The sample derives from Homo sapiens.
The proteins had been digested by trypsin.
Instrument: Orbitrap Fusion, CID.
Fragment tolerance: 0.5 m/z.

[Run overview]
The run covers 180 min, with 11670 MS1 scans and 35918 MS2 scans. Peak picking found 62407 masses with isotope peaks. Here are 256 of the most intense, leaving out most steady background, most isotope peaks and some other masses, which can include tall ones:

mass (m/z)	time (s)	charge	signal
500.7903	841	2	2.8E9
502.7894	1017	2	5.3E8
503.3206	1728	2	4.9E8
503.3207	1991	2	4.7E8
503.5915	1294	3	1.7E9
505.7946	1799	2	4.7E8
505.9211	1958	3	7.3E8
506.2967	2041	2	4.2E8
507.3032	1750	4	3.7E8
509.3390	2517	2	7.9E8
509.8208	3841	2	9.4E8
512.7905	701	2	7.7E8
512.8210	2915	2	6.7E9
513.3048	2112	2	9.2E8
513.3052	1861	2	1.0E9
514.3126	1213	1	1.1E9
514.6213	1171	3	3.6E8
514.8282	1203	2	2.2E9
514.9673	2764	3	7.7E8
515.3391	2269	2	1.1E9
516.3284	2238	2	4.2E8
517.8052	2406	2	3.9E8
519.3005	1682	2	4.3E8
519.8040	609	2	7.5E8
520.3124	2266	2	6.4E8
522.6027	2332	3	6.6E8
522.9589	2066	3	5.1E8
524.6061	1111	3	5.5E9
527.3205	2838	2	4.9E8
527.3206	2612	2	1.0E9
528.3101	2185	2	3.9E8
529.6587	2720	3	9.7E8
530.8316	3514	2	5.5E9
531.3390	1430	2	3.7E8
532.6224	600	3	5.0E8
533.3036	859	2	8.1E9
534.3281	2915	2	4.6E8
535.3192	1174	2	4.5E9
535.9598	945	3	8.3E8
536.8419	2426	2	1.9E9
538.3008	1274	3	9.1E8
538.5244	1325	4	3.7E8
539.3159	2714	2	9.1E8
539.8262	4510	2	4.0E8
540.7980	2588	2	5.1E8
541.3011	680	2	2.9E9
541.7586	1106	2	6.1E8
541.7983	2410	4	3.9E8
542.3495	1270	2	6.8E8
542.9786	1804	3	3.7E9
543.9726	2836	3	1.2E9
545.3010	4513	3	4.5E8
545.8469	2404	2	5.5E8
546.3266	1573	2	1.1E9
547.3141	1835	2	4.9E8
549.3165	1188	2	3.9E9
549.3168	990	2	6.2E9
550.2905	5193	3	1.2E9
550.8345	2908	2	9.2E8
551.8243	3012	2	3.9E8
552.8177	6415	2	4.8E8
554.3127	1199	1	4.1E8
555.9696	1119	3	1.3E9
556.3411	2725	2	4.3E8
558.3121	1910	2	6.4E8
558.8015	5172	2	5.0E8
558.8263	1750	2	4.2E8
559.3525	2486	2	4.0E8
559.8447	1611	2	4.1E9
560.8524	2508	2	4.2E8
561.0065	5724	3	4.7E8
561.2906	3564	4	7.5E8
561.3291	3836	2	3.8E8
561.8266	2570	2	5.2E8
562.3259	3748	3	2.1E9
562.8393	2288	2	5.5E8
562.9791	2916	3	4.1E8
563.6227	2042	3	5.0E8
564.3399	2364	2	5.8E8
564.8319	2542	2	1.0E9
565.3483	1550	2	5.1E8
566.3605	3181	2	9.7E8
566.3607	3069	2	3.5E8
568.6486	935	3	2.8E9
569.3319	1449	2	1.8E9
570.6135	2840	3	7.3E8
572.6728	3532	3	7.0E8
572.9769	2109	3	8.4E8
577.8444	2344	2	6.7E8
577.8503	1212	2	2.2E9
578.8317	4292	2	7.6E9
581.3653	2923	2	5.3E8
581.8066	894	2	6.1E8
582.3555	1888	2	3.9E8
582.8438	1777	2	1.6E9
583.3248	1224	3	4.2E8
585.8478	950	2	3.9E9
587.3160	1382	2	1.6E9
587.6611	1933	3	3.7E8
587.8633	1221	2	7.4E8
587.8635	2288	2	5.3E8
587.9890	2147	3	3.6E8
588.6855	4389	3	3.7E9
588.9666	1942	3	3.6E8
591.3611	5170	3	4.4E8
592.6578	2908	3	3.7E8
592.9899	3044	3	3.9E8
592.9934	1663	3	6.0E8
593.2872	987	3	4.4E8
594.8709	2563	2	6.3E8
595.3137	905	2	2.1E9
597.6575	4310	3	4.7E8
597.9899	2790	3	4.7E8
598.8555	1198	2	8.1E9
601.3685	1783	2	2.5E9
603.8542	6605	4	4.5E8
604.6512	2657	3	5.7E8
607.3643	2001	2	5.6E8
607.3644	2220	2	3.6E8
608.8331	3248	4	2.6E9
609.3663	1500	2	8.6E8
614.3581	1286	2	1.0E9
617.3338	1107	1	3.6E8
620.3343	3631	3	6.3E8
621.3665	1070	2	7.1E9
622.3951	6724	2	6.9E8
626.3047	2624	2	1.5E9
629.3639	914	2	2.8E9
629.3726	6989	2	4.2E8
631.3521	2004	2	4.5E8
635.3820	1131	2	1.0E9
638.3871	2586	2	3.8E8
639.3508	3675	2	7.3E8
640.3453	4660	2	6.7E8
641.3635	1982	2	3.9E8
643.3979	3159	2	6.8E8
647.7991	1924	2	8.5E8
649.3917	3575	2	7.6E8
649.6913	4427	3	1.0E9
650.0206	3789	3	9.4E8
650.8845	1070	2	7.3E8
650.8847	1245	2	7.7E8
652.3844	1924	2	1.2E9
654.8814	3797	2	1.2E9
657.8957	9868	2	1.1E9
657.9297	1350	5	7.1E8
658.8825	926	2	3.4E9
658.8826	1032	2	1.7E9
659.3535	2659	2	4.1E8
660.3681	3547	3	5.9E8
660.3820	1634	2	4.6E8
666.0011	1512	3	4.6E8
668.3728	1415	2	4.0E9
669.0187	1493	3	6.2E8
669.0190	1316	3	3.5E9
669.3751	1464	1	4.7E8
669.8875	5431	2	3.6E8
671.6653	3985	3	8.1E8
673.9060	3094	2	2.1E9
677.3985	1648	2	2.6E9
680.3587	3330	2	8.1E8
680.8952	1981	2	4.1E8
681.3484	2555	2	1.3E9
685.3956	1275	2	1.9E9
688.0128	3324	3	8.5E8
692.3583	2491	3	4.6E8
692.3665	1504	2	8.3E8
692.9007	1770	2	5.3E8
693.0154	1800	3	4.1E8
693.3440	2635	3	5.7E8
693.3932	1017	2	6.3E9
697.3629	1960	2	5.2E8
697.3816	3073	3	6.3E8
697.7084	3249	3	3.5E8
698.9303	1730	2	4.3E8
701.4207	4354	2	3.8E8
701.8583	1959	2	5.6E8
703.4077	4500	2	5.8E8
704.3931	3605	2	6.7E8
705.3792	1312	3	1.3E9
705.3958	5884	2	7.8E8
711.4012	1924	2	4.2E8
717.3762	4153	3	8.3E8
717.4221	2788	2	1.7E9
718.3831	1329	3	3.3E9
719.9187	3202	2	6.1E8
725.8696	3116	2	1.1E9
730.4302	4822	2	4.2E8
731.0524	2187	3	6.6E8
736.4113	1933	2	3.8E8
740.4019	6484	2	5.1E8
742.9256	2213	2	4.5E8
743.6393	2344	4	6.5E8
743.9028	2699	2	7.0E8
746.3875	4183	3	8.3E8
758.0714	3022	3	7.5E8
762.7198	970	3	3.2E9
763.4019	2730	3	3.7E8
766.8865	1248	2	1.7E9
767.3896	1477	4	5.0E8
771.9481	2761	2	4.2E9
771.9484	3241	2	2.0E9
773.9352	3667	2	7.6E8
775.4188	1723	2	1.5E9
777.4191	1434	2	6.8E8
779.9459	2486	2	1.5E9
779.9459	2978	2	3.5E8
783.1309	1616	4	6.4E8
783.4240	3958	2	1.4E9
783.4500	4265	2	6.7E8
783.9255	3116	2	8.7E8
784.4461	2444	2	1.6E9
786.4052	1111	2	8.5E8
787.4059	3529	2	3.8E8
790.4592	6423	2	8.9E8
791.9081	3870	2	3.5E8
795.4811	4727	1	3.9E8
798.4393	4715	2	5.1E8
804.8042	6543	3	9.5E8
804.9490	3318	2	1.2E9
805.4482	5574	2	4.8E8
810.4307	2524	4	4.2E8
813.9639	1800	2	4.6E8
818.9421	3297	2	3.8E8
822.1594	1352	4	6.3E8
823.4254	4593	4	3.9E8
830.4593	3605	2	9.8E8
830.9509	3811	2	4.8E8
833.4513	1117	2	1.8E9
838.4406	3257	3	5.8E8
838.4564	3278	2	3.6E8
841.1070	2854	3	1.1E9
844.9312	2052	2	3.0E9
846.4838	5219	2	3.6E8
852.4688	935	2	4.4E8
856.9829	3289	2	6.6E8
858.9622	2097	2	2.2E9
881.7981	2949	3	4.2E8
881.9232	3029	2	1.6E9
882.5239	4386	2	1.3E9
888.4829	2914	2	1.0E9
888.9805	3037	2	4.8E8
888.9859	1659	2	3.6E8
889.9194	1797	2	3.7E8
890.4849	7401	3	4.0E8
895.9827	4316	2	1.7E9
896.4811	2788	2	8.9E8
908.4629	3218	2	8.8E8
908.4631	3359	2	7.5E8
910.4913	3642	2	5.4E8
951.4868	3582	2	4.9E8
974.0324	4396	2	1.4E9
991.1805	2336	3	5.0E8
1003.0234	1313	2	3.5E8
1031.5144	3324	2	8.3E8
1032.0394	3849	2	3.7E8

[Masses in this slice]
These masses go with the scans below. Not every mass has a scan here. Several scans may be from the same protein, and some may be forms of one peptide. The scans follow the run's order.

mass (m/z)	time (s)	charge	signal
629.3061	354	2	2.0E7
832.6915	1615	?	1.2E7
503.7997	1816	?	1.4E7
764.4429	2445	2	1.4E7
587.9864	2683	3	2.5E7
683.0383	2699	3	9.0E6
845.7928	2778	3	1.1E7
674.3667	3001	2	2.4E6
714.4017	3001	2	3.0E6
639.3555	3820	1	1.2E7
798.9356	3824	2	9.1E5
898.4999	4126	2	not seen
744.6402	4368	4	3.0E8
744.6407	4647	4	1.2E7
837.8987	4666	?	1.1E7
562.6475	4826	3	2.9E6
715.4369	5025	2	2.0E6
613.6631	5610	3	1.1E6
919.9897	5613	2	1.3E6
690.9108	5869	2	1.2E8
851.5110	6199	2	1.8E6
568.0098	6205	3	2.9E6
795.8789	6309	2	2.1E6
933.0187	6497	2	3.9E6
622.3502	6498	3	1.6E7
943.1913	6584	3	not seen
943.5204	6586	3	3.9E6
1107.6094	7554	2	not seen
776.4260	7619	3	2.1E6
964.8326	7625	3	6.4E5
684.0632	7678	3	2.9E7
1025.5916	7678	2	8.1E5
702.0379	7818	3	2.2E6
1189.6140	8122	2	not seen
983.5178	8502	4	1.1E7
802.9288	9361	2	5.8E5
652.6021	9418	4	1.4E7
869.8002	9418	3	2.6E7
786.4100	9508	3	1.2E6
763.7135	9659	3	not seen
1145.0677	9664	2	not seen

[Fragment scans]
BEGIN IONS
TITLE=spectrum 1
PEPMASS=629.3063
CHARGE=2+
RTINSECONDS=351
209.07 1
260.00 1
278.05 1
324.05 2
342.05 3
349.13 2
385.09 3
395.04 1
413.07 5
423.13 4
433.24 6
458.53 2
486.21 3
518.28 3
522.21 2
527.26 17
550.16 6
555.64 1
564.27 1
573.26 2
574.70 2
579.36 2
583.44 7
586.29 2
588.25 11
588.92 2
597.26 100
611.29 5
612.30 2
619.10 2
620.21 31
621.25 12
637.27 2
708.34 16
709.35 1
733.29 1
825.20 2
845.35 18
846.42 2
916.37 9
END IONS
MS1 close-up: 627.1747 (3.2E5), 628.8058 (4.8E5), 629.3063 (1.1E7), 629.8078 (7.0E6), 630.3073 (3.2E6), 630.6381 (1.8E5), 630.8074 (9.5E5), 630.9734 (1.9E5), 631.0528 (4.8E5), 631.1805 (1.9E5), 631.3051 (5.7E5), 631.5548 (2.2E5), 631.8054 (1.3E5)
Candidates, best first: {"M(+15.99)GHAHSGMGK(+229.16)": 0.99}
Annotation: 620.21: p-18^2, 845.35: y6, 527.26: y8^2, 708.34: y5, 621.25: y4, 916.37: y7, 550.16: b5, 433.24: y2, 413.07: b4, 423.13: y6^2, 518.28: y8-18^2, 342.05: b3, 385.09: a4, 637.27: b6, 619.10: b6-18, 825.20: b8, 846.42: y6 M+1, 324.05: b3-18, 564.27: y3, 709.35: y5 M+1

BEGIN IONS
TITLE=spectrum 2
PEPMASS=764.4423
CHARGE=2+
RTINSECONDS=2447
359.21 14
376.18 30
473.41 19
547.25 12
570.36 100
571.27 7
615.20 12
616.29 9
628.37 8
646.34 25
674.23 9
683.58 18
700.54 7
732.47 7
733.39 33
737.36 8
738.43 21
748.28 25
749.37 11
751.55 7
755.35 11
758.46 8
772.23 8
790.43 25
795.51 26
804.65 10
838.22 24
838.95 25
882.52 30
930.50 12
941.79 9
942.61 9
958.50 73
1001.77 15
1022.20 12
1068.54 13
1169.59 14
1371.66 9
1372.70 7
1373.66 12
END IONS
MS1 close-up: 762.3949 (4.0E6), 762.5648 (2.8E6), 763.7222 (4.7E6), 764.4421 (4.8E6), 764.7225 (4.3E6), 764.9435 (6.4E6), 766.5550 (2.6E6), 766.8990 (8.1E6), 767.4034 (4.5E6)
Candidates, best first: {"(+229.16)-Q(+0.98)TSVSGPAPPK(+229.16)": 0.99}
Annotation: 570.36: y3, 958.50: b8, 733.39: b5, 882.52: y7, 376.18: y1, 795.51: y6, 646.34: b4, 790.43: b6, 738.43: y5, 473.41: y2, 1169.59: y10, 359.21: b1, 1068.54: y9, 547.25: b3, 930.50: a8, 755.35: p-18^2, 628.37: b4-18, 571.27: y3 M+1

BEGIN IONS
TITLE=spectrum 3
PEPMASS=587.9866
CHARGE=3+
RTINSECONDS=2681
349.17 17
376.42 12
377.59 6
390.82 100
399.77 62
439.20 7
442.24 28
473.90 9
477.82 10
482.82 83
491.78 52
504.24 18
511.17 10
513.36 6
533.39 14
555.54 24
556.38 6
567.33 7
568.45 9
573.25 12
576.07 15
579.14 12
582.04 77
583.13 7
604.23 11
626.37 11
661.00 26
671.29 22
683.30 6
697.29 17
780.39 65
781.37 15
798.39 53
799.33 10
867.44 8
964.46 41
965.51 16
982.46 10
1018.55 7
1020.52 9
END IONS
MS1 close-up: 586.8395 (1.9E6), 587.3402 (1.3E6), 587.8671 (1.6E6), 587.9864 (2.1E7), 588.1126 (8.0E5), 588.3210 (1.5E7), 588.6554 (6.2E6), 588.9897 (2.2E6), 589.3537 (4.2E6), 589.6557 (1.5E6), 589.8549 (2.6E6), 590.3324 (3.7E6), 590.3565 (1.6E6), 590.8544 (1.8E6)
Candidates, best first: {"(+229.16)-GSHGQ(+0.98)TPSPGALPLGR": 0.95}
Annotation: 390.82: y8^2, 482.82: y10^2, 582.04: p-18^3, 780.39: y8, 399.77: b6^2, 798.39: b6, 491.78: b8^2, 964.46: y10, 442.24: y4, 661.00: b12^2, 697.29: b5, 349.17: b5^2, 965.51: y10 M+1, 533.39: y11^2, 626.37: y6, 604.23: b11^2, 799.33: b6 M+1, 511.17: b3, 982.46: b8, 473.90: y10-18^2, 867.44: y9, 683.30: y7

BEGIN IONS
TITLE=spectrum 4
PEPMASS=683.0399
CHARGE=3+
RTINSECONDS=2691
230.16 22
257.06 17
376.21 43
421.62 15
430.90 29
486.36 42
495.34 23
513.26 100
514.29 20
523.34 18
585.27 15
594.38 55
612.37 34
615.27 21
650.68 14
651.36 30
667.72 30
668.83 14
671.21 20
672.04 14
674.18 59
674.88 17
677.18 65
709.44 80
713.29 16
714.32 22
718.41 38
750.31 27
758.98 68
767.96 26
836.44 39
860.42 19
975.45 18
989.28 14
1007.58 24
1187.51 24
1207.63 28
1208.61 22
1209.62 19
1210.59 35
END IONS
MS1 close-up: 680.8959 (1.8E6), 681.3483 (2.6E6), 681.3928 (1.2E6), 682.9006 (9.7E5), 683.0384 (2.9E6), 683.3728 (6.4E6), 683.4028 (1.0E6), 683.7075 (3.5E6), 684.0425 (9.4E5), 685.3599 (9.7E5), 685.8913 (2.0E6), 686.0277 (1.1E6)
Candidates, best first: {"(+229.16)-KHEAFETDFTVHK(+229.16)": 0.80, "K(+229.16)HEAFETDFTVHK(+229.16)": 0.20}
Localization is not certain.
Annotation for the first candidate: 513.26: y2, 709.44: b10-18^2, 758.98: b11-18^2, 594.38: b8^2 or y3-18, 376.21: y1, 486.36: b6^2, 836.44: b12^2, 718.41: b10^2, 612.37: y3, 667.72: b9^2 or y9-18^2, 430.90: y5^2, 767.96: b11^2 or y11-18^2, 1187.51: b8, 495.34: b2, 514.29: y2 M+1, 860.42: y5, 975.45: y6, 257.06: y2^2, 713.29: y4, 585.27: b8-18^2, 421.62: b5^2

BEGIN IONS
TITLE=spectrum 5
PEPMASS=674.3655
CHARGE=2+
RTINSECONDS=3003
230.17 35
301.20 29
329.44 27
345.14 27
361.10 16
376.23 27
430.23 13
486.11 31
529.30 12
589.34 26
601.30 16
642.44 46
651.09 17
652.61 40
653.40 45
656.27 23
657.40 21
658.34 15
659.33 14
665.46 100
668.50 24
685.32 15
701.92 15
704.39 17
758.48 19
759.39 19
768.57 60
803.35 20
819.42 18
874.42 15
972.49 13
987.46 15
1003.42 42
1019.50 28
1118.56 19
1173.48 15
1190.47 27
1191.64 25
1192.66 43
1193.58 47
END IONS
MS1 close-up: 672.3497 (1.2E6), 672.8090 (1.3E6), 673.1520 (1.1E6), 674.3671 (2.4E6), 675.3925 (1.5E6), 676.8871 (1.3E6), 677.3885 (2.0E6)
Candidates, best first: {"(+229.16)-MSQQVAELGR": 0.99}
Annotation: 665.46: p-18^2, 1003.42: b7, 345.14: y3, 803.35: b5, 704.39: b4, 361.10: b1, 1173.48: b9, 874.42: b6, 987.46: y9, 430.23: b2-18

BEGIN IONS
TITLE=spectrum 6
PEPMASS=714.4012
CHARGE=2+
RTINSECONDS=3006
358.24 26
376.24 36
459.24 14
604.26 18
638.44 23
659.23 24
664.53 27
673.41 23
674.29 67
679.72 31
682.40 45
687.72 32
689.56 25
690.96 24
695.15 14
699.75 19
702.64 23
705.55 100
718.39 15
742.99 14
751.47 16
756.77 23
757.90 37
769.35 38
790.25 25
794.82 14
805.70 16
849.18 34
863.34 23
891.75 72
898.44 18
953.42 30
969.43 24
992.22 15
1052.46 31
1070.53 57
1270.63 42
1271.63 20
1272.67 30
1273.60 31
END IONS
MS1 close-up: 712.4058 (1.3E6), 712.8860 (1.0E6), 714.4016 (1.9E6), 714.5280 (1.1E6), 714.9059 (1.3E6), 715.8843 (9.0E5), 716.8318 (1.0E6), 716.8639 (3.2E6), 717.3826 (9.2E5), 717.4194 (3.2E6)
Candidates, best first: {"(+229.16)-QTAEMYVK(+229.16)": 0.99}
Annotation: 705.55: p-18^2, 1070.53: y7, 769.35: y4, 376.24: y1, 1052.46: b7, 953.42: b6, 358.24: b1 or y1-18, 790.25: b5, 659.23: b4, 969.43: y6, 638.44: y3, 898.44: y5, 459.24: b2

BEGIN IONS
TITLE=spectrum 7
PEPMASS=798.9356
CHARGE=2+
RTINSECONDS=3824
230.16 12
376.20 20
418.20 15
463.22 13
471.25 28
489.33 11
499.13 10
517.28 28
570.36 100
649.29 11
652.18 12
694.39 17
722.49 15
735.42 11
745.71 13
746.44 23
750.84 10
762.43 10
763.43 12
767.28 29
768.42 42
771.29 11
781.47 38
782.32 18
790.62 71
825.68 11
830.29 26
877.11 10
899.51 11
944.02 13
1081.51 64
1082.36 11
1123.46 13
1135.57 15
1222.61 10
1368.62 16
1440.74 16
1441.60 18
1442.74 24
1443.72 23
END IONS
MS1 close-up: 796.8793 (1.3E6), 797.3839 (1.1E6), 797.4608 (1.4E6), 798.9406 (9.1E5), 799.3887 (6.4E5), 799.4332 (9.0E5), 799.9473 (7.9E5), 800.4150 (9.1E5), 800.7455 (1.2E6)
Candidates, best first: {"(+229.16)-FNTENLGESK(+229.16)": 0.90}
Annotation: 376.20: y1, 463.22: y2 or a2, 649.29: y4, 762.43: y5

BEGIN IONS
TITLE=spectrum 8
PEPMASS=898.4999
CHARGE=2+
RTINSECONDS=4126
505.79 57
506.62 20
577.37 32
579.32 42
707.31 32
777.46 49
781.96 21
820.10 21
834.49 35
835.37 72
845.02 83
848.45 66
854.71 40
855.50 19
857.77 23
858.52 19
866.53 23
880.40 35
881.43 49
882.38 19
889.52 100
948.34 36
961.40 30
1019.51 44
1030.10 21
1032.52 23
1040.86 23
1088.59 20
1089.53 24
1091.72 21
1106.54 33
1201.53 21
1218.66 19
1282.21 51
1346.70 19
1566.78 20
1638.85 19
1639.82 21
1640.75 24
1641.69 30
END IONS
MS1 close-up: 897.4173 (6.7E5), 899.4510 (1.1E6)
Candidates, best first: {"(+229.16)-GYQEQIASLNSK(+229.16)": 0.99}
Annotation: 889.52: p-18^2, 835.37: b5, 848.45: y6, 777.46: y5, 1019.51: b7, 948.34: b6, 1106.54: b8, 707.31: b4, 577.37: y3, 1089.53: y8 or b8-17, 1201.53: b9-18 or y9-17, 1088.59: b8-18, 1346.70: y10, 1218.66: y9

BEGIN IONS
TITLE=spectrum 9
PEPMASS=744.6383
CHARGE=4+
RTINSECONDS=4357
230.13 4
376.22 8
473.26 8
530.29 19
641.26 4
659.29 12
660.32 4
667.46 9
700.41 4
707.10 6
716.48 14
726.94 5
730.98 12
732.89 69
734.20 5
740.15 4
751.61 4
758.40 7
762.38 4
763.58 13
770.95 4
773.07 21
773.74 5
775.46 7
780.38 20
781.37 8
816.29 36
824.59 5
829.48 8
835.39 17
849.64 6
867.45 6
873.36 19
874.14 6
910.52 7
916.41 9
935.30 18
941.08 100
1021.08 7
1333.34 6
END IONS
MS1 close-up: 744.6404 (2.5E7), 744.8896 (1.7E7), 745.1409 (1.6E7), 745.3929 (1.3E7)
Candidates, best first: not identified

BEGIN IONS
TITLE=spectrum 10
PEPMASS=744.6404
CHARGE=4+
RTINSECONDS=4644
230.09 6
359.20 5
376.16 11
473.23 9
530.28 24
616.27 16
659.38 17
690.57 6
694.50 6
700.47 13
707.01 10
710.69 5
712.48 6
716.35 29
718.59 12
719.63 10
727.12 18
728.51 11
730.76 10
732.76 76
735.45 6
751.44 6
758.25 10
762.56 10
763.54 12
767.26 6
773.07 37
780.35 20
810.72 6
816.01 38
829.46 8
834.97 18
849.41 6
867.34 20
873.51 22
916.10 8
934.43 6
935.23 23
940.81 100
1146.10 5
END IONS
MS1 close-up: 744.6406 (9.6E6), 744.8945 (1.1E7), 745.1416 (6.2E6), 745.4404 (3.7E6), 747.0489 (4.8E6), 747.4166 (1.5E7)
Candidates, best first: {"(+229.16)-TAAWLLTMNAQLLEDEGLGPDPPHR isolated at M+1": 0.40, "anything else": 0.60}
Annotation: 773.07: y14^2 or y21^3, 716.35: y13^2, 834.97: y22^3, 659.38: b4, 700.47: y6-18, 718.59: y6, 763.54: b12-18^2, 758.25: y7-17, 473.23: b3

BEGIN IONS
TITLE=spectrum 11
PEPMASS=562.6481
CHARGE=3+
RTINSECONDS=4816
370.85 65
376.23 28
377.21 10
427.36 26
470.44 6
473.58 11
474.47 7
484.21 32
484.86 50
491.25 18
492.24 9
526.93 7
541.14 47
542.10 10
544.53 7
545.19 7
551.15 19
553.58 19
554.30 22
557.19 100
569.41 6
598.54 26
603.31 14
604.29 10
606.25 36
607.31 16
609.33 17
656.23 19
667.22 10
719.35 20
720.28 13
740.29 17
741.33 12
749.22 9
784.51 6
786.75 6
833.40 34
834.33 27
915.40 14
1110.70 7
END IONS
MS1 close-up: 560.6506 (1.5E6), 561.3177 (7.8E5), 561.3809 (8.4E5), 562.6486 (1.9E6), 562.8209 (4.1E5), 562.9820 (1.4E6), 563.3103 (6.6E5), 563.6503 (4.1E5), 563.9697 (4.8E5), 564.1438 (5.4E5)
Candidates, best first: {"(+229.16)-MIEHLNLDDK(+229.16)": 0.99}
Annotation: 370.85: b4^2, 541.14: b7^2, 606.25: y3, 833.40: y5, 484.21: b6^2, 376.23: y1, 598.54: b8^2, 427.36: b5^2, 719.35: y4, 656.23: b9^2, 491.25: y2, 740.29: b4, 607.31: y3 M+1, 603.31: b3, 473.58: y6^2, 377.21: y1 M+1

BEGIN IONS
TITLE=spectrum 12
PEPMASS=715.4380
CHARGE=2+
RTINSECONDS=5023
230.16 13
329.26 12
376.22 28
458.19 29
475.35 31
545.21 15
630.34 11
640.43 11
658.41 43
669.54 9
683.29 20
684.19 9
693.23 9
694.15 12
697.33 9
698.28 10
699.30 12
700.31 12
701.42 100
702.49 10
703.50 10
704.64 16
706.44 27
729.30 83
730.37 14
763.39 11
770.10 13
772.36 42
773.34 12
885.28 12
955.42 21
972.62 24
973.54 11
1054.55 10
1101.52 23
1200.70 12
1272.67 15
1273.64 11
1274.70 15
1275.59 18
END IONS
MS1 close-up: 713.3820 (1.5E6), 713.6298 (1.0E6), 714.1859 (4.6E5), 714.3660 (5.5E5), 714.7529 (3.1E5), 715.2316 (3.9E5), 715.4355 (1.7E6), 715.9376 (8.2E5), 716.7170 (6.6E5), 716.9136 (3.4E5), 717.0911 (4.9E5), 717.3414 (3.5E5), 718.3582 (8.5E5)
Candidates, best first: {"(+229.16)-VESLAPEVK(+229.16)": 0.99}
Annotation: 701.42: y4, 729.30: b5, 658.41: b4, 772.36: y5, 475.35: y2, 458.19: b2, 376.22: y1, 706.44: p-18^2, 972.62: y7, 1101.52: y8, 955.42: b7, 545.21: b3, 730.37: b5 M+1, 773.34: y5 M+1, 329.26: b1, 630.34: a4, 973.54: y7 M+1, 702.49: y4 M+1, 1054.55: b8

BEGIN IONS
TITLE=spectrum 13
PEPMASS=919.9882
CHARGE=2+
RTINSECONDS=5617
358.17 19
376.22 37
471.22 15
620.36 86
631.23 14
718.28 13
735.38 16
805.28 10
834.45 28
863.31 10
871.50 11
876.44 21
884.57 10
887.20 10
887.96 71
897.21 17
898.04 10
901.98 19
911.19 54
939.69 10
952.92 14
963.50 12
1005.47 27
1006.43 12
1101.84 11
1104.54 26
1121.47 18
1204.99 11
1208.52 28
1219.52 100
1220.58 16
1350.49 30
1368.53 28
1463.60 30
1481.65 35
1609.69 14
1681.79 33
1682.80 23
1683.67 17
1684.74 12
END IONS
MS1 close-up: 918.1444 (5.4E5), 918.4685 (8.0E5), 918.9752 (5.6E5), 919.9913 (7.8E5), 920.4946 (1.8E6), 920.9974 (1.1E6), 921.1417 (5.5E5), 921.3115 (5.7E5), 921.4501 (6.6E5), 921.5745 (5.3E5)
Candidates, best first: {"(+229.16)-QLC(+57.02)SSAEVDMIK(+229.16)": 0.99}
Annotation: 1219.52: b9, 620.36: y3, 911.19: p-18^2, 376.22: y1, 1481.65: y11, 1350.49: b10, 1463.60: b11, 1368.53: y10, 1208.52: y9, 834.45: y5, 1005.47: b7, 1104.54: b8, 876.44: b6, 358.17: b1, 1121.47: y8, 1220.58: b9 M+1, 735.38: y4, 471.22: b2, 631.23: b3, 718.28: b4, 963.50: y6, 1006.43: b7 M+1, 805.28: b5

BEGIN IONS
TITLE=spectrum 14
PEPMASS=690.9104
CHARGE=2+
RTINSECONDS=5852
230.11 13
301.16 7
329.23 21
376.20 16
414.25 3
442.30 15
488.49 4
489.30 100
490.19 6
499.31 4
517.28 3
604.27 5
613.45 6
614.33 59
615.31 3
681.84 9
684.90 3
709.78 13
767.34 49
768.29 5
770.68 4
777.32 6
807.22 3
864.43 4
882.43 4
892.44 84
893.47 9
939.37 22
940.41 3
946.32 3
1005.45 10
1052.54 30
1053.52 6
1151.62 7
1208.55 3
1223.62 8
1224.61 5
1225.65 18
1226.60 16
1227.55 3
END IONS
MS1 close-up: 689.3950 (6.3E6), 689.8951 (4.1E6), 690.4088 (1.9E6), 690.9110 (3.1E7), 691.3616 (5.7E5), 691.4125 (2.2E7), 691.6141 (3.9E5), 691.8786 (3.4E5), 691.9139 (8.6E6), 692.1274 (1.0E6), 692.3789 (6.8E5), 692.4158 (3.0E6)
Candidates, best first: {"(+229.16)-VLGDYDIK(+229.16)": 0.99}
Annotation: 489.30: y2, 892.44: b6, 614.33: b4, 767.34: y4, 1052.54: y7, 939.37: y6, 329.23: b1, 376.20: y1, 442.30: b2, 1005.45: b7, 681.84: p-18^2, 893.47: b6 M+1, 301.16: a1, 490.19: y2 M+1, 1053.52: y7 M+1, 777.32: b5, 604.27: y3, 768.29: y4 M+1, 882.43: y5, 499.31: b3, 940.41: y6 M+1, 615.31: b4 M+1, 414.25: a2

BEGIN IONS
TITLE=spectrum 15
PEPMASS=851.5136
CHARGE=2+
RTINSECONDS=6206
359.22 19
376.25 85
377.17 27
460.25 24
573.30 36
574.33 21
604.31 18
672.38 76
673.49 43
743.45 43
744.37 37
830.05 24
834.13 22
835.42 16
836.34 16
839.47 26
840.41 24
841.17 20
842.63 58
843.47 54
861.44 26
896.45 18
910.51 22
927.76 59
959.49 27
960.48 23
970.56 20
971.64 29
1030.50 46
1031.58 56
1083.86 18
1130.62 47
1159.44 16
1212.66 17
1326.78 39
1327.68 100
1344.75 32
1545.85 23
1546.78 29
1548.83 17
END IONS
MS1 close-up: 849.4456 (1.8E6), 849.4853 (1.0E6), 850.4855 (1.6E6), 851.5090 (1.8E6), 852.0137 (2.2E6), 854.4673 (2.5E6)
Candidates, best first: {"(+229.16)-ETLVAVQQLDK(+229.16)": 0.99}
Annotation: 376.25: y1, 672.38: b4, 842.63: p-18^2, 1030.50: y7, 673.49: b4 M+1, 743.45: b5, 1326.78: b10, 573.30: b3, 377.17: y1 M+1, 959.49: y6, 460.25: b2, 970.56: b7, 359.22: b1, 604.31: y3

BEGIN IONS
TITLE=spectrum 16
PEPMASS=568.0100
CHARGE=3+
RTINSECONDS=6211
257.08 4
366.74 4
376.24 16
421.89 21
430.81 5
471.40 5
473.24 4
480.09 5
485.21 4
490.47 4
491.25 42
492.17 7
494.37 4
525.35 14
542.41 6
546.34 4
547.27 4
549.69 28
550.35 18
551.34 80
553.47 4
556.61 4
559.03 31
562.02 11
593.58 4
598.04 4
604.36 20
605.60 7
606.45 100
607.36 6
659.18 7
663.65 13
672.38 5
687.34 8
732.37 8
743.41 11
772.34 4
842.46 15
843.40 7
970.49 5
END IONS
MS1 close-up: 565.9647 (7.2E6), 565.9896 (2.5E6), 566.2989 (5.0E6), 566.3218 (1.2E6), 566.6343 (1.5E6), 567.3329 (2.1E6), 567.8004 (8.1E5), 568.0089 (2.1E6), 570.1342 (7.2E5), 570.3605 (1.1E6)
The same neutral mass as scan 15, in a different charge state and at about the same time. Recurring here: scan 15's b5, b7, y1 and y3.
Candidates, best first: {"(+229.16)-ETLVAVQQLDK(+229.16)": 0.99}
Annotation: 606.45: b9^2, 491.25: y2, 549.69: b8^2, 421.89: b6^2 or y5-18^2, 604.36: y3, 376.24: y1, 842.46: b6, 663.65: b10^2 or y10-18^2, 562.02: p-18^3, 743.41: b5, 732.37: y4, 492.17: y2 M+1, 430.81: y5^2, 970.49: b7, 366.74: y4^2, 473.24: y2-18

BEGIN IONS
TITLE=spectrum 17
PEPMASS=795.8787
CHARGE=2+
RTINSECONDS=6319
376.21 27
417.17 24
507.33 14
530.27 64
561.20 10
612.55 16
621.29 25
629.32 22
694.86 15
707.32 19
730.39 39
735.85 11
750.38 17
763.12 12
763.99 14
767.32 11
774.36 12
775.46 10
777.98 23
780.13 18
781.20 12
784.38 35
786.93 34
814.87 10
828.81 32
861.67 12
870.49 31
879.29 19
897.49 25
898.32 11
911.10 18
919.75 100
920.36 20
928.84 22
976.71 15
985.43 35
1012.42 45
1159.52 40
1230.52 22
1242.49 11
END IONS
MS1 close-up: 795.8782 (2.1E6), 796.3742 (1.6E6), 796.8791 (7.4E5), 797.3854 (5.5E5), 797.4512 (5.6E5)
Candidates, best first: {"MAGTAFDFENMK(+229.16)": 0.99}
Annotation: 1012.42: y6, 1159.52: y7, 730.39: y11^2, 786.93: p-18^2, 376.21: y1, 897.49: y5, 621.29: y3, 1230.52: y8, 750.38: y4, 694.86: y10^2, 507.33: y2, 898.32: y5 M+1, 561.20: b6-18

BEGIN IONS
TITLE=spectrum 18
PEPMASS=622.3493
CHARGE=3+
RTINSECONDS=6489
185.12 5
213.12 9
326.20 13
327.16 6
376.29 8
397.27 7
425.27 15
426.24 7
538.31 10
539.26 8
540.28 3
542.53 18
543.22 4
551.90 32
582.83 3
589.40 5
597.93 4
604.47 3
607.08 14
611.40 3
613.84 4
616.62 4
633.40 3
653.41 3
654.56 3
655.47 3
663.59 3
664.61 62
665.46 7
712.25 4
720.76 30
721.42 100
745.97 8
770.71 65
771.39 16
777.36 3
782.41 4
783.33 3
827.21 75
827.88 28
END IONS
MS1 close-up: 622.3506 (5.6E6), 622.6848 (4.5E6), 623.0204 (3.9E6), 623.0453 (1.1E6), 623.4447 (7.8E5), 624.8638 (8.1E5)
Candidates, best first: {"VLLVIDEPHTDWAK(+229.16)": 0.99}
Annotation: 827.21: y12^2, 770.71: y11^2, 664.61: y9^2, 551.90: y12^3, 720.76: y10^2, 542.53: y7^2, 425.27: b4, 607.08: y8^2, 326.20: b3, 538.31: b5, 213.12: b2, 376.29: y1, 397.27: a4, 185.12: a2, 782.41: b7, 653.41: b6, 633.40: y3, 783.33: b7 M+1

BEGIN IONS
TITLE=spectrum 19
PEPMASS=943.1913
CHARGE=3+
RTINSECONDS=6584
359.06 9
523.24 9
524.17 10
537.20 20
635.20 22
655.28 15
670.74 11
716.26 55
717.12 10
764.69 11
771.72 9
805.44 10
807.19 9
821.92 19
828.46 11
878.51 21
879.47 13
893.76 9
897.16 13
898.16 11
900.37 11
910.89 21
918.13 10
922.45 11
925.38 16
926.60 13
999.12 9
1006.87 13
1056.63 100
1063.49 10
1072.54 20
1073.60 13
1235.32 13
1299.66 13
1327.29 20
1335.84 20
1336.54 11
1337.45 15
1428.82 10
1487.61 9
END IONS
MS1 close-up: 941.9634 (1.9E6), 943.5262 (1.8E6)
Candidates, best first: {"(+229.16)-EIEDK(+229.16)PVATSNIQELQAQISR": 0.99}
Annotation: 1056.63: y17^2, 716.26: b4, 1072.54: y9, 1327.29: b20^2, 537.20: b5^2 or y9^2, 821.92: b11^2, 1299.66: y11, 1006.87: b14^2, 1235.32: y20^2, 670.74: b8^2, 1063.49: b15^2, 717.12: b4 M+1, 359.06: b1, 1487.61: y13

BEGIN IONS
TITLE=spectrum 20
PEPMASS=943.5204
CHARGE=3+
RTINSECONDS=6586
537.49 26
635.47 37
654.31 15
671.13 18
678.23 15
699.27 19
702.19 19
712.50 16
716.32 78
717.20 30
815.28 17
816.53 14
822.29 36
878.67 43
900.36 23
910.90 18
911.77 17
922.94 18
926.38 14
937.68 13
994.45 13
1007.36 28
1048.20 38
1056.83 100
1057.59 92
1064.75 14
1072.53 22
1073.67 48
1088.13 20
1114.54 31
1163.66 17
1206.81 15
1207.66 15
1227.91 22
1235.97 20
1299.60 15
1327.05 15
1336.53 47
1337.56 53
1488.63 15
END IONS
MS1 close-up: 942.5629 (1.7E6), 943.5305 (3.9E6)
Compared with scan 19, the neutral mass is about 0.99 Da heavier. Recurring here: scan 19's b4, b8^2, b11^2, b14^2, y9 and y17^2.
Candidates, best first: {"(+229.16)-EIEDK(+229.16)PVATSN(+0.98)IQELQAQISR": 0.85, "anything else": 0.15}
Annotation: 1056.83: y17^2, 716.32: b4, 1073.67: b5, 878.67: y16^2, 635.47: b7^2, 822.29: b11^2, 1114.54: y18^2, 717.20: b4 M+1, 1007.36: b14^2, 537.49: b5^2, 1227.91: b18^2, 1072.53: y9, 1235.97: y20^2, 702.19: y6, 671.13: b8^2, 815.28: y7, 1163.66: b17^2, 1488.63: y13, 926.38: y8-18, 937.68: p-18^3

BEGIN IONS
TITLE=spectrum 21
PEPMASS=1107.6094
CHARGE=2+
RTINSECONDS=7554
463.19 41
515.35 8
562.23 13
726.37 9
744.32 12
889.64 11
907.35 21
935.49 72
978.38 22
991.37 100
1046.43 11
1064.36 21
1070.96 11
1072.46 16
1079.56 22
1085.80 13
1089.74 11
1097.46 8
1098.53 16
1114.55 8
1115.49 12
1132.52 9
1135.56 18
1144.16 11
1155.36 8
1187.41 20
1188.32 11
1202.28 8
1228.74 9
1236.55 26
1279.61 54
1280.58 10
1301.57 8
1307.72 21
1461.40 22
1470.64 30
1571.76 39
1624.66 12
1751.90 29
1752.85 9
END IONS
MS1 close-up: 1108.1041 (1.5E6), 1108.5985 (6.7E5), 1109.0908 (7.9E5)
Candidates, best first: {"(+229.16)-ALTQTYATAEPFIDSK(+229.16)": 0.99}
Annotation: 935.49: y6, 1279.61: b10, 463.19: y2, 1571.76: y12, 1470.64: y11, 1751.90: b14, 1236.55: y9, 978.38: b7, 1079.56: b8, 1307.72: y10, 1064.36: y7, 907.35: b6, 1135.56: y8, 1098.53: p-18^2, 744.32: b5, 1046.43: y7-18, 1280.58: b10 M+1, 726.37: b5-18, 1132.52: b9-18, 1752.85: b14 M+1, 515.35: b3

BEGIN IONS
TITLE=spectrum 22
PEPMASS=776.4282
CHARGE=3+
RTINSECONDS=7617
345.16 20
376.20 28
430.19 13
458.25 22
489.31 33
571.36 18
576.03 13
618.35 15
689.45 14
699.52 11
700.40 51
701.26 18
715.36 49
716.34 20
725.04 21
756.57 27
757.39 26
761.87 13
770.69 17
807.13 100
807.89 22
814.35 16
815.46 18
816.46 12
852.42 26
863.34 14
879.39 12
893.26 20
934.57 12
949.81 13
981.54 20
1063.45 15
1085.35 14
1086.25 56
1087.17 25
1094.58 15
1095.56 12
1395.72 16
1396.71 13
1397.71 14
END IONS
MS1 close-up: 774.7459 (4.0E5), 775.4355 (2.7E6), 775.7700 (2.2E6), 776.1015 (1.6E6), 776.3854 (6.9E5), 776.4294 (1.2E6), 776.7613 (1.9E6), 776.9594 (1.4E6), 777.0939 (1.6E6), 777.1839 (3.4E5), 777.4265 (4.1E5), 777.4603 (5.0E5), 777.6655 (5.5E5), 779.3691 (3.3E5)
Candidates, best first: {"(+229.16)-TVIGDYLGERDEFNIK(+229.16)": 0.98}
Annotation: 807.13: y11^2, 715.36: b5, 489.31: y2, 376.20: y1, 725.04: b11^2, 716.34: b5 M+1, 893.26: y13^2, 770.69: p-18^3, 863.34: b13^2, 576.03: y7^2, 949.81: y14^2, 430.19: b2, 879.39: y5

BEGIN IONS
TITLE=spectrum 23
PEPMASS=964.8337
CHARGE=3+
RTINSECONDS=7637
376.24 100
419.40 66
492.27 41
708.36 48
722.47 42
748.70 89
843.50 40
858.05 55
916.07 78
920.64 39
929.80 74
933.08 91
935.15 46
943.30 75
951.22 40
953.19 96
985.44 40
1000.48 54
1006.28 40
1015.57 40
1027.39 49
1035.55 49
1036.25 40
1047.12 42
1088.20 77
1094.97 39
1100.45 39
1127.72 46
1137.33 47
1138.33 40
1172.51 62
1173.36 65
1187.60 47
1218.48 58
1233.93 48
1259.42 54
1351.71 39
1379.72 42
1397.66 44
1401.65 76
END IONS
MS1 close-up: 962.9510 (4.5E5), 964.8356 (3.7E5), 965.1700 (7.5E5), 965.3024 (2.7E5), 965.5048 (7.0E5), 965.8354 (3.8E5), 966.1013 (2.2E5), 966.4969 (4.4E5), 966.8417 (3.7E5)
Candidates, best first: {"(+229.16)-DHIIEVVGSSMPLIGDHQDEDK(+229.16)": 0.90}
Annotation: 376.24: y1, 748.70: y11^2, 929.80: y15^2, 419.40: b5^2, 1172.51: y8, 1000.48: y6, 1259.42: b21^2, 1035.55: b7, 708.36: b4, 1137.33: b19^2, 1397.66: b11, 1015.57: b17^2

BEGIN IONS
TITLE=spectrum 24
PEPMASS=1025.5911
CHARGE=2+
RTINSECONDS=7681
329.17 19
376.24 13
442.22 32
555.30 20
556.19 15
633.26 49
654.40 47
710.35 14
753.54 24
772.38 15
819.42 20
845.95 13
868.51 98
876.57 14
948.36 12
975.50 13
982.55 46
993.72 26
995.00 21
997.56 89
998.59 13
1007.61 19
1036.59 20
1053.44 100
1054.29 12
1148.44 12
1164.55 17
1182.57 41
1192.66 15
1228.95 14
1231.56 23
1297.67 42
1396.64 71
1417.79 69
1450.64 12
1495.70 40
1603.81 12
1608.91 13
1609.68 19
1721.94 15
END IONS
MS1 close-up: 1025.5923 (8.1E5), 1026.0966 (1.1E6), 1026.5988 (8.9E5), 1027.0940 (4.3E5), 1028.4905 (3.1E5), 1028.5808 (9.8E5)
Candidates, best first: {"(+229.16)-VLLVVDEPHADWAK(+229.16)": 0.99}
Annotation: 1053.44: y7, 868.51: b6, 997.56: b7, 1396.64: y10, 1417.79: b11, 633.26: y3, 654.40: b4, 1297.67: y9, 1182.57: y8, 1495.70: y11, 442.22: b2, 753.54: b5, 1231.56: b9, 819.42: y5, 555.30: b3, 329.17: b1, 1164.55: y8-18, 1721.94: y13, 998.59: b7 M+1, 376.24: y1, 1608.91: y12, 1603.81: b12, 1054.29: y7 M+1

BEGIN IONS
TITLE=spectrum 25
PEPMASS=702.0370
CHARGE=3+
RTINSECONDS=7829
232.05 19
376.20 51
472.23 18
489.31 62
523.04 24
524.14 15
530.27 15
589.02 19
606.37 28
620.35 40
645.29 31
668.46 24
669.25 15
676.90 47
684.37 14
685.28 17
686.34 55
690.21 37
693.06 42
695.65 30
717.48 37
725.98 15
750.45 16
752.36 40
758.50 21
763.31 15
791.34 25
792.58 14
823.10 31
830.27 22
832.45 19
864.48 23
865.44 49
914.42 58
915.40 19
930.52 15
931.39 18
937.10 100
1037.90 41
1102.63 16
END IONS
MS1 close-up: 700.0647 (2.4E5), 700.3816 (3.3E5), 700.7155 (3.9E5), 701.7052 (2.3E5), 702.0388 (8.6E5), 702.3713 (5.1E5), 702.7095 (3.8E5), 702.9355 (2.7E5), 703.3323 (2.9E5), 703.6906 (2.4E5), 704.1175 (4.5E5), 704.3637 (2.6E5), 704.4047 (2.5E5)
Candidates, best first: {"(+229.16)-ILFNNVDGHLYELDGR": 0.99}
Annotation: 937.10: b14^2, 865.44: y7, 676.90: b10^2, 752.36: y6, 620.35: b9^2, 717.48: b4, 823.10: b12^2, 758.50: b11^2, 232.05: y2, 1102.63: b8, 530.27: y9^2, 930.52: b6

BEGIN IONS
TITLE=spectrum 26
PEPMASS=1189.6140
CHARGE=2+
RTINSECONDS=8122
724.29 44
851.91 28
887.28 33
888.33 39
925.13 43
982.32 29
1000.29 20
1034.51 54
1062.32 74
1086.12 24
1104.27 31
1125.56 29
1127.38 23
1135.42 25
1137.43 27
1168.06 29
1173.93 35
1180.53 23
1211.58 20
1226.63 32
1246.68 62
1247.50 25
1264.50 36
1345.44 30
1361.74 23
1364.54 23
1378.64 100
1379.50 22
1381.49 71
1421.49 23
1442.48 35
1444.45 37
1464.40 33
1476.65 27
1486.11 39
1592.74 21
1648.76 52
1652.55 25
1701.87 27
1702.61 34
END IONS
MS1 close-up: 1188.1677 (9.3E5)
Candidates, best first: {"LGTEEFPLIDQTFYPNHK(+229.16)": 0.90}
Annotation: 1378.64: y9, 1034.51: y6, 724.29: y4, 925.13: y13^2, 887.28: b8 or y5, 851.91: y12^2, 1701.87: y12, 1135.42: y7, 1180.53: p-18^2, 1379.50: y9 M+1

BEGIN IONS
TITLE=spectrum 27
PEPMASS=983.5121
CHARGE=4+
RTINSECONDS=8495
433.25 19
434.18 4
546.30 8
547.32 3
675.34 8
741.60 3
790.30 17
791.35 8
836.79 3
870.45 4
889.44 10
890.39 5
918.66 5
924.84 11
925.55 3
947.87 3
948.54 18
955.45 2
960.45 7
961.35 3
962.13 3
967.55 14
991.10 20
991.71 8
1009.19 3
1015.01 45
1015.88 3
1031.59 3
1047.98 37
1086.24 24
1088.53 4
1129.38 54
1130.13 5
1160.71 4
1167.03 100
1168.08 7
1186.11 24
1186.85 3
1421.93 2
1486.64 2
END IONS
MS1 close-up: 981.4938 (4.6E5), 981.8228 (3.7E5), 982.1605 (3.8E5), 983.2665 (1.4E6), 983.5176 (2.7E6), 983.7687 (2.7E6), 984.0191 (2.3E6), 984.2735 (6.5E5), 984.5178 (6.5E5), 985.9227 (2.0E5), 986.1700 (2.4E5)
Candidates, best first: {"(+229.16)-WSGPLSLQEVDEQPQHPLHVTYAGAAVDELGK(+229.16) isolated at M+1": 0.20, "(+229.16)-WSGPLSLQEVDEQPQ(+0.98)HPLHVTYAGAAVDELGK(+229.16)": 0.20, "(+229.16)-WSGPLSLQ(+0.98)EVDEQPQHPLHVTYAGAAVDELGK(+229.16)": 0.20, "(+229.16)-WSGPLSLQEVDEQ(+0.98)PQHPLHVTYAGAAVDELGK(+229.16)": 0.15, "anything else": 0.25}
Annotation for the first candidate: 1167.03: b30^3, 1129.38: b29^3, 1015.01: b26^3, 991.10: b25^3, 433.25: y2, 948.54: b23^3, 790.30: y5, 967.55: b24^3, 924.84: b22^3, 889.44: y6, 546.30: y3, 675.34: y4, 791.35: y5 M+1, 960.45: y7, 890.39: y6 M+1, 434.18: y2 M+1, 1088.53: y9, 1031.59: y8, 961.35: y7 M+1, 547.32: y3 M+1, 1421.93: b23^2

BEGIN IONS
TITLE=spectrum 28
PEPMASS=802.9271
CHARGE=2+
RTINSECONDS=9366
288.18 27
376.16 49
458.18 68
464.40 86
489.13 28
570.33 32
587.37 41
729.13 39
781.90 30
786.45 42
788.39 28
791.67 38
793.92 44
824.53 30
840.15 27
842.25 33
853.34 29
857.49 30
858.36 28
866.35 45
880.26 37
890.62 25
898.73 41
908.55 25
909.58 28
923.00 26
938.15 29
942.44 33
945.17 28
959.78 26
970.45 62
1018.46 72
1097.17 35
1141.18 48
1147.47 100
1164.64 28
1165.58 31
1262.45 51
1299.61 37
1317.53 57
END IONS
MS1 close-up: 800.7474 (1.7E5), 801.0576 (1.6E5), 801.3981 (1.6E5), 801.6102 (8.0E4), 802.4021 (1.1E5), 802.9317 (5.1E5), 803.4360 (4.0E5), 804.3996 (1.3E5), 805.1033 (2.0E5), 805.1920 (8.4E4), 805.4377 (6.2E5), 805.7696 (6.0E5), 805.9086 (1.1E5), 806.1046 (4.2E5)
Candidates, best first: {"(+229.16)-LDEAQAIMSELR": 0.99}
Annotation: 1147.47: y10, 1018.46: y9, 458.18: b2, 970.45: b7, 1317.53: b10, 1262.45: y11, 793.92: p-18^2, 786.45: b5, 587.37: b3, 1299.61: b10-18, 857.49: b6, 288.18: y2

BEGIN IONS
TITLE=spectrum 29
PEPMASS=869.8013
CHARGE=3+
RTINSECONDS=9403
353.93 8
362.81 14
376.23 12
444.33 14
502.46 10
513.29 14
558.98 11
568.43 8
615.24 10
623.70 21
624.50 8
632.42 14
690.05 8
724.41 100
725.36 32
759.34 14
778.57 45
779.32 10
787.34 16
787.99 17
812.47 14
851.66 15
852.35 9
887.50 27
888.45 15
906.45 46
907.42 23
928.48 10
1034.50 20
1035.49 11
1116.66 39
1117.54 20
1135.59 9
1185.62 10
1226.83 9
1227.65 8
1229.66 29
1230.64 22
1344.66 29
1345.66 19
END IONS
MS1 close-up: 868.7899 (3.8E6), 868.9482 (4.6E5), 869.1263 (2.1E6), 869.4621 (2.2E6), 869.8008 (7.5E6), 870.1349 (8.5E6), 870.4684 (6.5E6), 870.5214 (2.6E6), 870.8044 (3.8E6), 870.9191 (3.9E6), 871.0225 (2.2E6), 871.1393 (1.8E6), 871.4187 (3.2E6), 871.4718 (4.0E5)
Compared with scan 26, this peptide measures about 229.17 Da heavier. Recurring here: that scan's y4, y6, y7 and y12^2.
Candidates, best first: {"(+229.16)-LGTEEFPLIDQTFYPNHK(+229.16)": 0.99}
Annotation: 724.41: y4, 906.45: b6, 778.57: b12-18^2, 1116.66: b17^2 or b8, 725.36: y4 M+1, 1229.66: b9, 1344.66: b10, 887.50: y5, 907.42: b6 M+1, 1230.64: b9 M+1, 1034.50: y6, 1345.66: b10 M+1, 787.34: b12^2, 851.66: y12^2, 759.34: b5, 444.33: y5^2, 632.42: y8^2, 362.81: y4^2, 513.29: y2, 376.23: y1, 1035.49: y6 M+1, 615.24: b9^2, 502.46: b7^2, 1135.59: y7, 568.43: y7^2, 690.05: y9^2

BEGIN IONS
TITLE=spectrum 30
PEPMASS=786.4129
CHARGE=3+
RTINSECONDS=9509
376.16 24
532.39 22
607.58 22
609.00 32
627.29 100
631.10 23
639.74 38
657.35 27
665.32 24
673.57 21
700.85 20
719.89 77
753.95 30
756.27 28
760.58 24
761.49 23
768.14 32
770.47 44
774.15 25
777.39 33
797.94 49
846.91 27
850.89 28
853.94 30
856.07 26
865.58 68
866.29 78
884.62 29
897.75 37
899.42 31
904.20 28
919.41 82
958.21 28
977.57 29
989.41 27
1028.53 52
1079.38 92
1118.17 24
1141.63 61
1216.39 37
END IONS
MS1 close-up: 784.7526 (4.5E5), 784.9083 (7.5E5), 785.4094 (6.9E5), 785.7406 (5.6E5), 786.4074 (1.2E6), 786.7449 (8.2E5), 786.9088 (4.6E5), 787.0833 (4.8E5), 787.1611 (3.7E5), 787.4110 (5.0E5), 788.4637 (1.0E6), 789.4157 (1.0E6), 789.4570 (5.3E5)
Candidates, best first: {"(+229.16)-LQSVLEEIHC(+57.02)YEPQLNR": 0.99}
Annotation: 627.29: y5, 1079.38: y8, 919.41: y7, 866.29: b12^2, 719.89: b10^2, 1141.63: b8, 1028.53: b7, 770.47: b5, 639.74: b9^2, 1216.39: y9, 609.00: y9^2, 899.42: b6, 756.27: y6, 850.89: y13^2, 657.35: b4, 665.32: y10^2

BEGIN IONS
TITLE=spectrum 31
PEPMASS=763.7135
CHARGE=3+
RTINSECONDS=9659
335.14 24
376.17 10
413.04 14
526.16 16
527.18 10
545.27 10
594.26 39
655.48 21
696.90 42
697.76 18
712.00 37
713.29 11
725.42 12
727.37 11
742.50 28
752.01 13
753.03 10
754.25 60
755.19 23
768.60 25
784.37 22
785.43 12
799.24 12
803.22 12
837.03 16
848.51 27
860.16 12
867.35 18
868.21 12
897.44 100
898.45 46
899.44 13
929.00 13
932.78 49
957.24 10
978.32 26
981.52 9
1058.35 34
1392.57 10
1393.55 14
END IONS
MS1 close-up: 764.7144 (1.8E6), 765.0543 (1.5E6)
Candidates, best first: {"(+229.16)-DISPAALPGEELLC(+57.02)C(+57.02)VC(+57.02)R": 0.90}
Annotation: 897.44: b7, 754.25: y5, 898.45: b7 M+1, 696.90: y11^2, 594.26: y4, 712.00: b12^2, 1058.35: b17^2, 848.51: b14^2, 978.32: b16^2, 768.60: b13^2, 335.14: y2, 755.19: y5 M+1, 784.37: b6, 655.48: b11^2, 867.35: y6, 526.16: b9^2, 868.21: y6 M+1, 785.43: b6 M+1, 713.29: b5, 1392.57: y11, 545.27: b3

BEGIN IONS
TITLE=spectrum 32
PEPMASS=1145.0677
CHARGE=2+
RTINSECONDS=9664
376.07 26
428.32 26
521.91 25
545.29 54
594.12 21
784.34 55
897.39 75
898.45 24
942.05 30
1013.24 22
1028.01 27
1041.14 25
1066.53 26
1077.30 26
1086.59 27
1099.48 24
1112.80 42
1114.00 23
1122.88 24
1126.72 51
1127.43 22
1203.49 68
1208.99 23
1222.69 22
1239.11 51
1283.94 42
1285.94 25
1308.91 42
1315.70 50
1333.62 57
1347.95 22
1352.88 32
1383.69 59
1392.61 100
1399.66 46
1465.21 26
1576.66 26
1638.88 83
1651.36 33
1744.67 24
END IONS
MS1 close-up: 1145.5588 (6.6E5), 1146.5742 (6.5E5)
The same neutral mass as scan 31, in a different charge state and at about the same time. Recurring here: that scan's b3, b6, b7, y4 and y11.
Candidates, best first: {"(+229.16)-DISPAALPGEELLC(+57.02)C(+57.02)VC(+57.02)R": 0.90}
Annotation: 1392.61: y11, 897.39: b7, 784.34: b6, 545.29: b3, 1576.66: y13, 898.45: b7 M+1, 1744.67: y15, 594.12: y4

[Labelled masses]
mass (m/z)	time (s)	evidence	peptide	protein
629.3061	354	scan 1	M(+15.99)GHAHSGMGK(+229.16)	SYN1
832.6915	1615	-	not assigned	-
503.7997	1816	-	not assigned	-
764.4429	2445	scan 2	(+229.16)-Q(+0.98)TSVSGPAPPK(+229.16)	SYN1
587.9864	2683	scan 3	(+229.16)-GSHGQ(+0.98)TPSPGALPLGR	SYN1
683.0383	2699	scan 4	(+229.16)-KHEAFETDFTVHK(+229.16) (site uncertain)	SPTAN1
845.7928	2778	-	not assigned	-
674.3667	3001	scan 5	(+229.16)-MSQQVAELGR	SYNE1
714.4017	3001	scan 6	(+229.16)-QTAEMYVK(+229.16)	SYNE1
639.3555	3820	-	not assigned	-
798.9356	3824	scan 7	(+229.16)-FNTENLGESK(+229.16)	SYNE1
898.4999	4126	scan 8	(+229.16)-GYQEQIASLNSK(+229.16)	SYNE1
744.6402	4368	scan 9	not assigned	-
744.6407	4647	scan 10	(+229.16)-TAAWLLTMNAQLLEDEGLGPDPPHR isolated at M+1 (only a guess)	DAB2IP, if the peptide is right
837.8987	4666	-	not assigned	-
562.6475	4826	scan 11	(+229.16)-MIEHLNLDDK(+229.16)	SYNE1
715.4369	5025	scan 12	(+229.16)-VESLAPEVK(+229.16)	SYNE1
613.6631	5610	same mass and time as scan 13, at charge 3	(+229.16)-QLC(+57.02)SSAEVDMIK(+229.16)	DOCK9
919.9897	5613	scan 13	(+229.16)-QLC(+57.02)SSAEVDMIK(+229.16)	DOCK9
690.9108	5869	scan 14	(+229.16)-VLGDYDIK(+229.16)	SYN2
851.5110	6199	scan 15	(+229.16)-ETLVAVQQLDK(+229.16)	SYNE1
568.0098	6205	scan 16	(+229.16)-ETLVAVQQLDK(+229.16)	SYNE1
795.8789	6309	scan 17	MAGTAFDFENMK(+229.16)	GDI1
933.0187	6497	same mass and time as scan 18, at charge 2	VLLVIDEPHTDWAK(+229.16)	SYN1
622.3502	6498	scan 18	VLLVIDEPHTDWAK(+229.16)	SYN1
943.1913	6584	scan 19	(+229.16)-EIEDK(+229.16)PVATSNIQELQAQISR	SYNE1
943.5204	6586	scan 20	(+229.16)-EIEDK(+229.16)PVATSN(+0.98)IQELQAQISR	SYNE1
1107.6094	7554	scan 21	(+229.16)-ALTQTYATAEPFIDSK(+229.16)	SYN2
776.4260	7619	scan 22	(+229.16)-TVIGDYLGERDEFNIK(+229.16)	CYTH3
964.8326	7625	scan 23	(+229.16)-DHIIEVVGSSMPLIGDHQDEDK(+229.16)	SYN1
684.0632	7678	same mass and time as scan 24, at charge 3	(+229.16)-VLLVVDEPHADWAK(+229.16)	SYN2
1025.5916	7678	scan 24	(+229.16)-VLLVVDEPHADWAK(+229.16)	SYN2
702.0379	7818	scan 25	(+229.16)-ILFNNVDGHLYELDGR	UCHL1
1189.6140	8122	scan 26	LGTEEFPLIDQTFYPNHK(+229.16)	SYN1
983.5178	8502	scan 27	(+229.16)-WSGPLSLQEVDEQPQHPLHVTYAGAAVDELGK(+229.16) isolated at M+1 (only a guess)	PEBP1, if the peptide is right
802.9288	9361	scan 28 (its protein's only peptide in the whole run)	(+229.16)-LDEAQAIMSELR	WWC3 (rests on one peptide)
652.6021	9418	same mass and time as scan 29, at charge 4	(+229.16)-LGTEEFPLIDQTFYPNHK(+229.16)	SYN1
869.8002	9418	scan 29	(+229.16)-LGTEEFPLIDQTFYPNHK(+229.16)	SYN1
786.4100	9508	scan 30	(+229.16)-LQSVLEEIHC(+57.02)YEPQLNR	SYNE1
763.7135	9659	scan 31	(+229.16)-DISPAALPGEELLC(+57.02)C(+57.02)VC(+57.02)R	PHF1
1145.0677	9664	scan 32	(+229.16)-DISPAALPGEELLC(+57.02)C(+57.02)VC(+57.02)R	PHF1

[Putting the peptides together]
- Scans 1, 2, 3, 18, 23, 26 and 29: 6 peptides of Synapsin-1 (SYN1, P17600). These scans cover residues 115-128, 239-256, 270-279, 382-403, 431-446 and 566-576 of its 705 residues.
- Scans 5, 6, 7, 8, 11, 12, 15, 16, 19, 20 and 30: 9 peptides of Nesprin-1 (SYNE1, Q8NF91). These scans cover residues 565-572, 2538-2547, 2900-2908, 3216-3232, 4302-4311, 5602-5611, 5760-5780, 5790-5801 and 7882-7892 of its 8797 residues.
- Scans 14, 21 and 24: 3 peptides of Synapsin-2 (SYN2, Q92777). These scans cover residues 115-128, 135-142 and 296-311 of its 582 residues.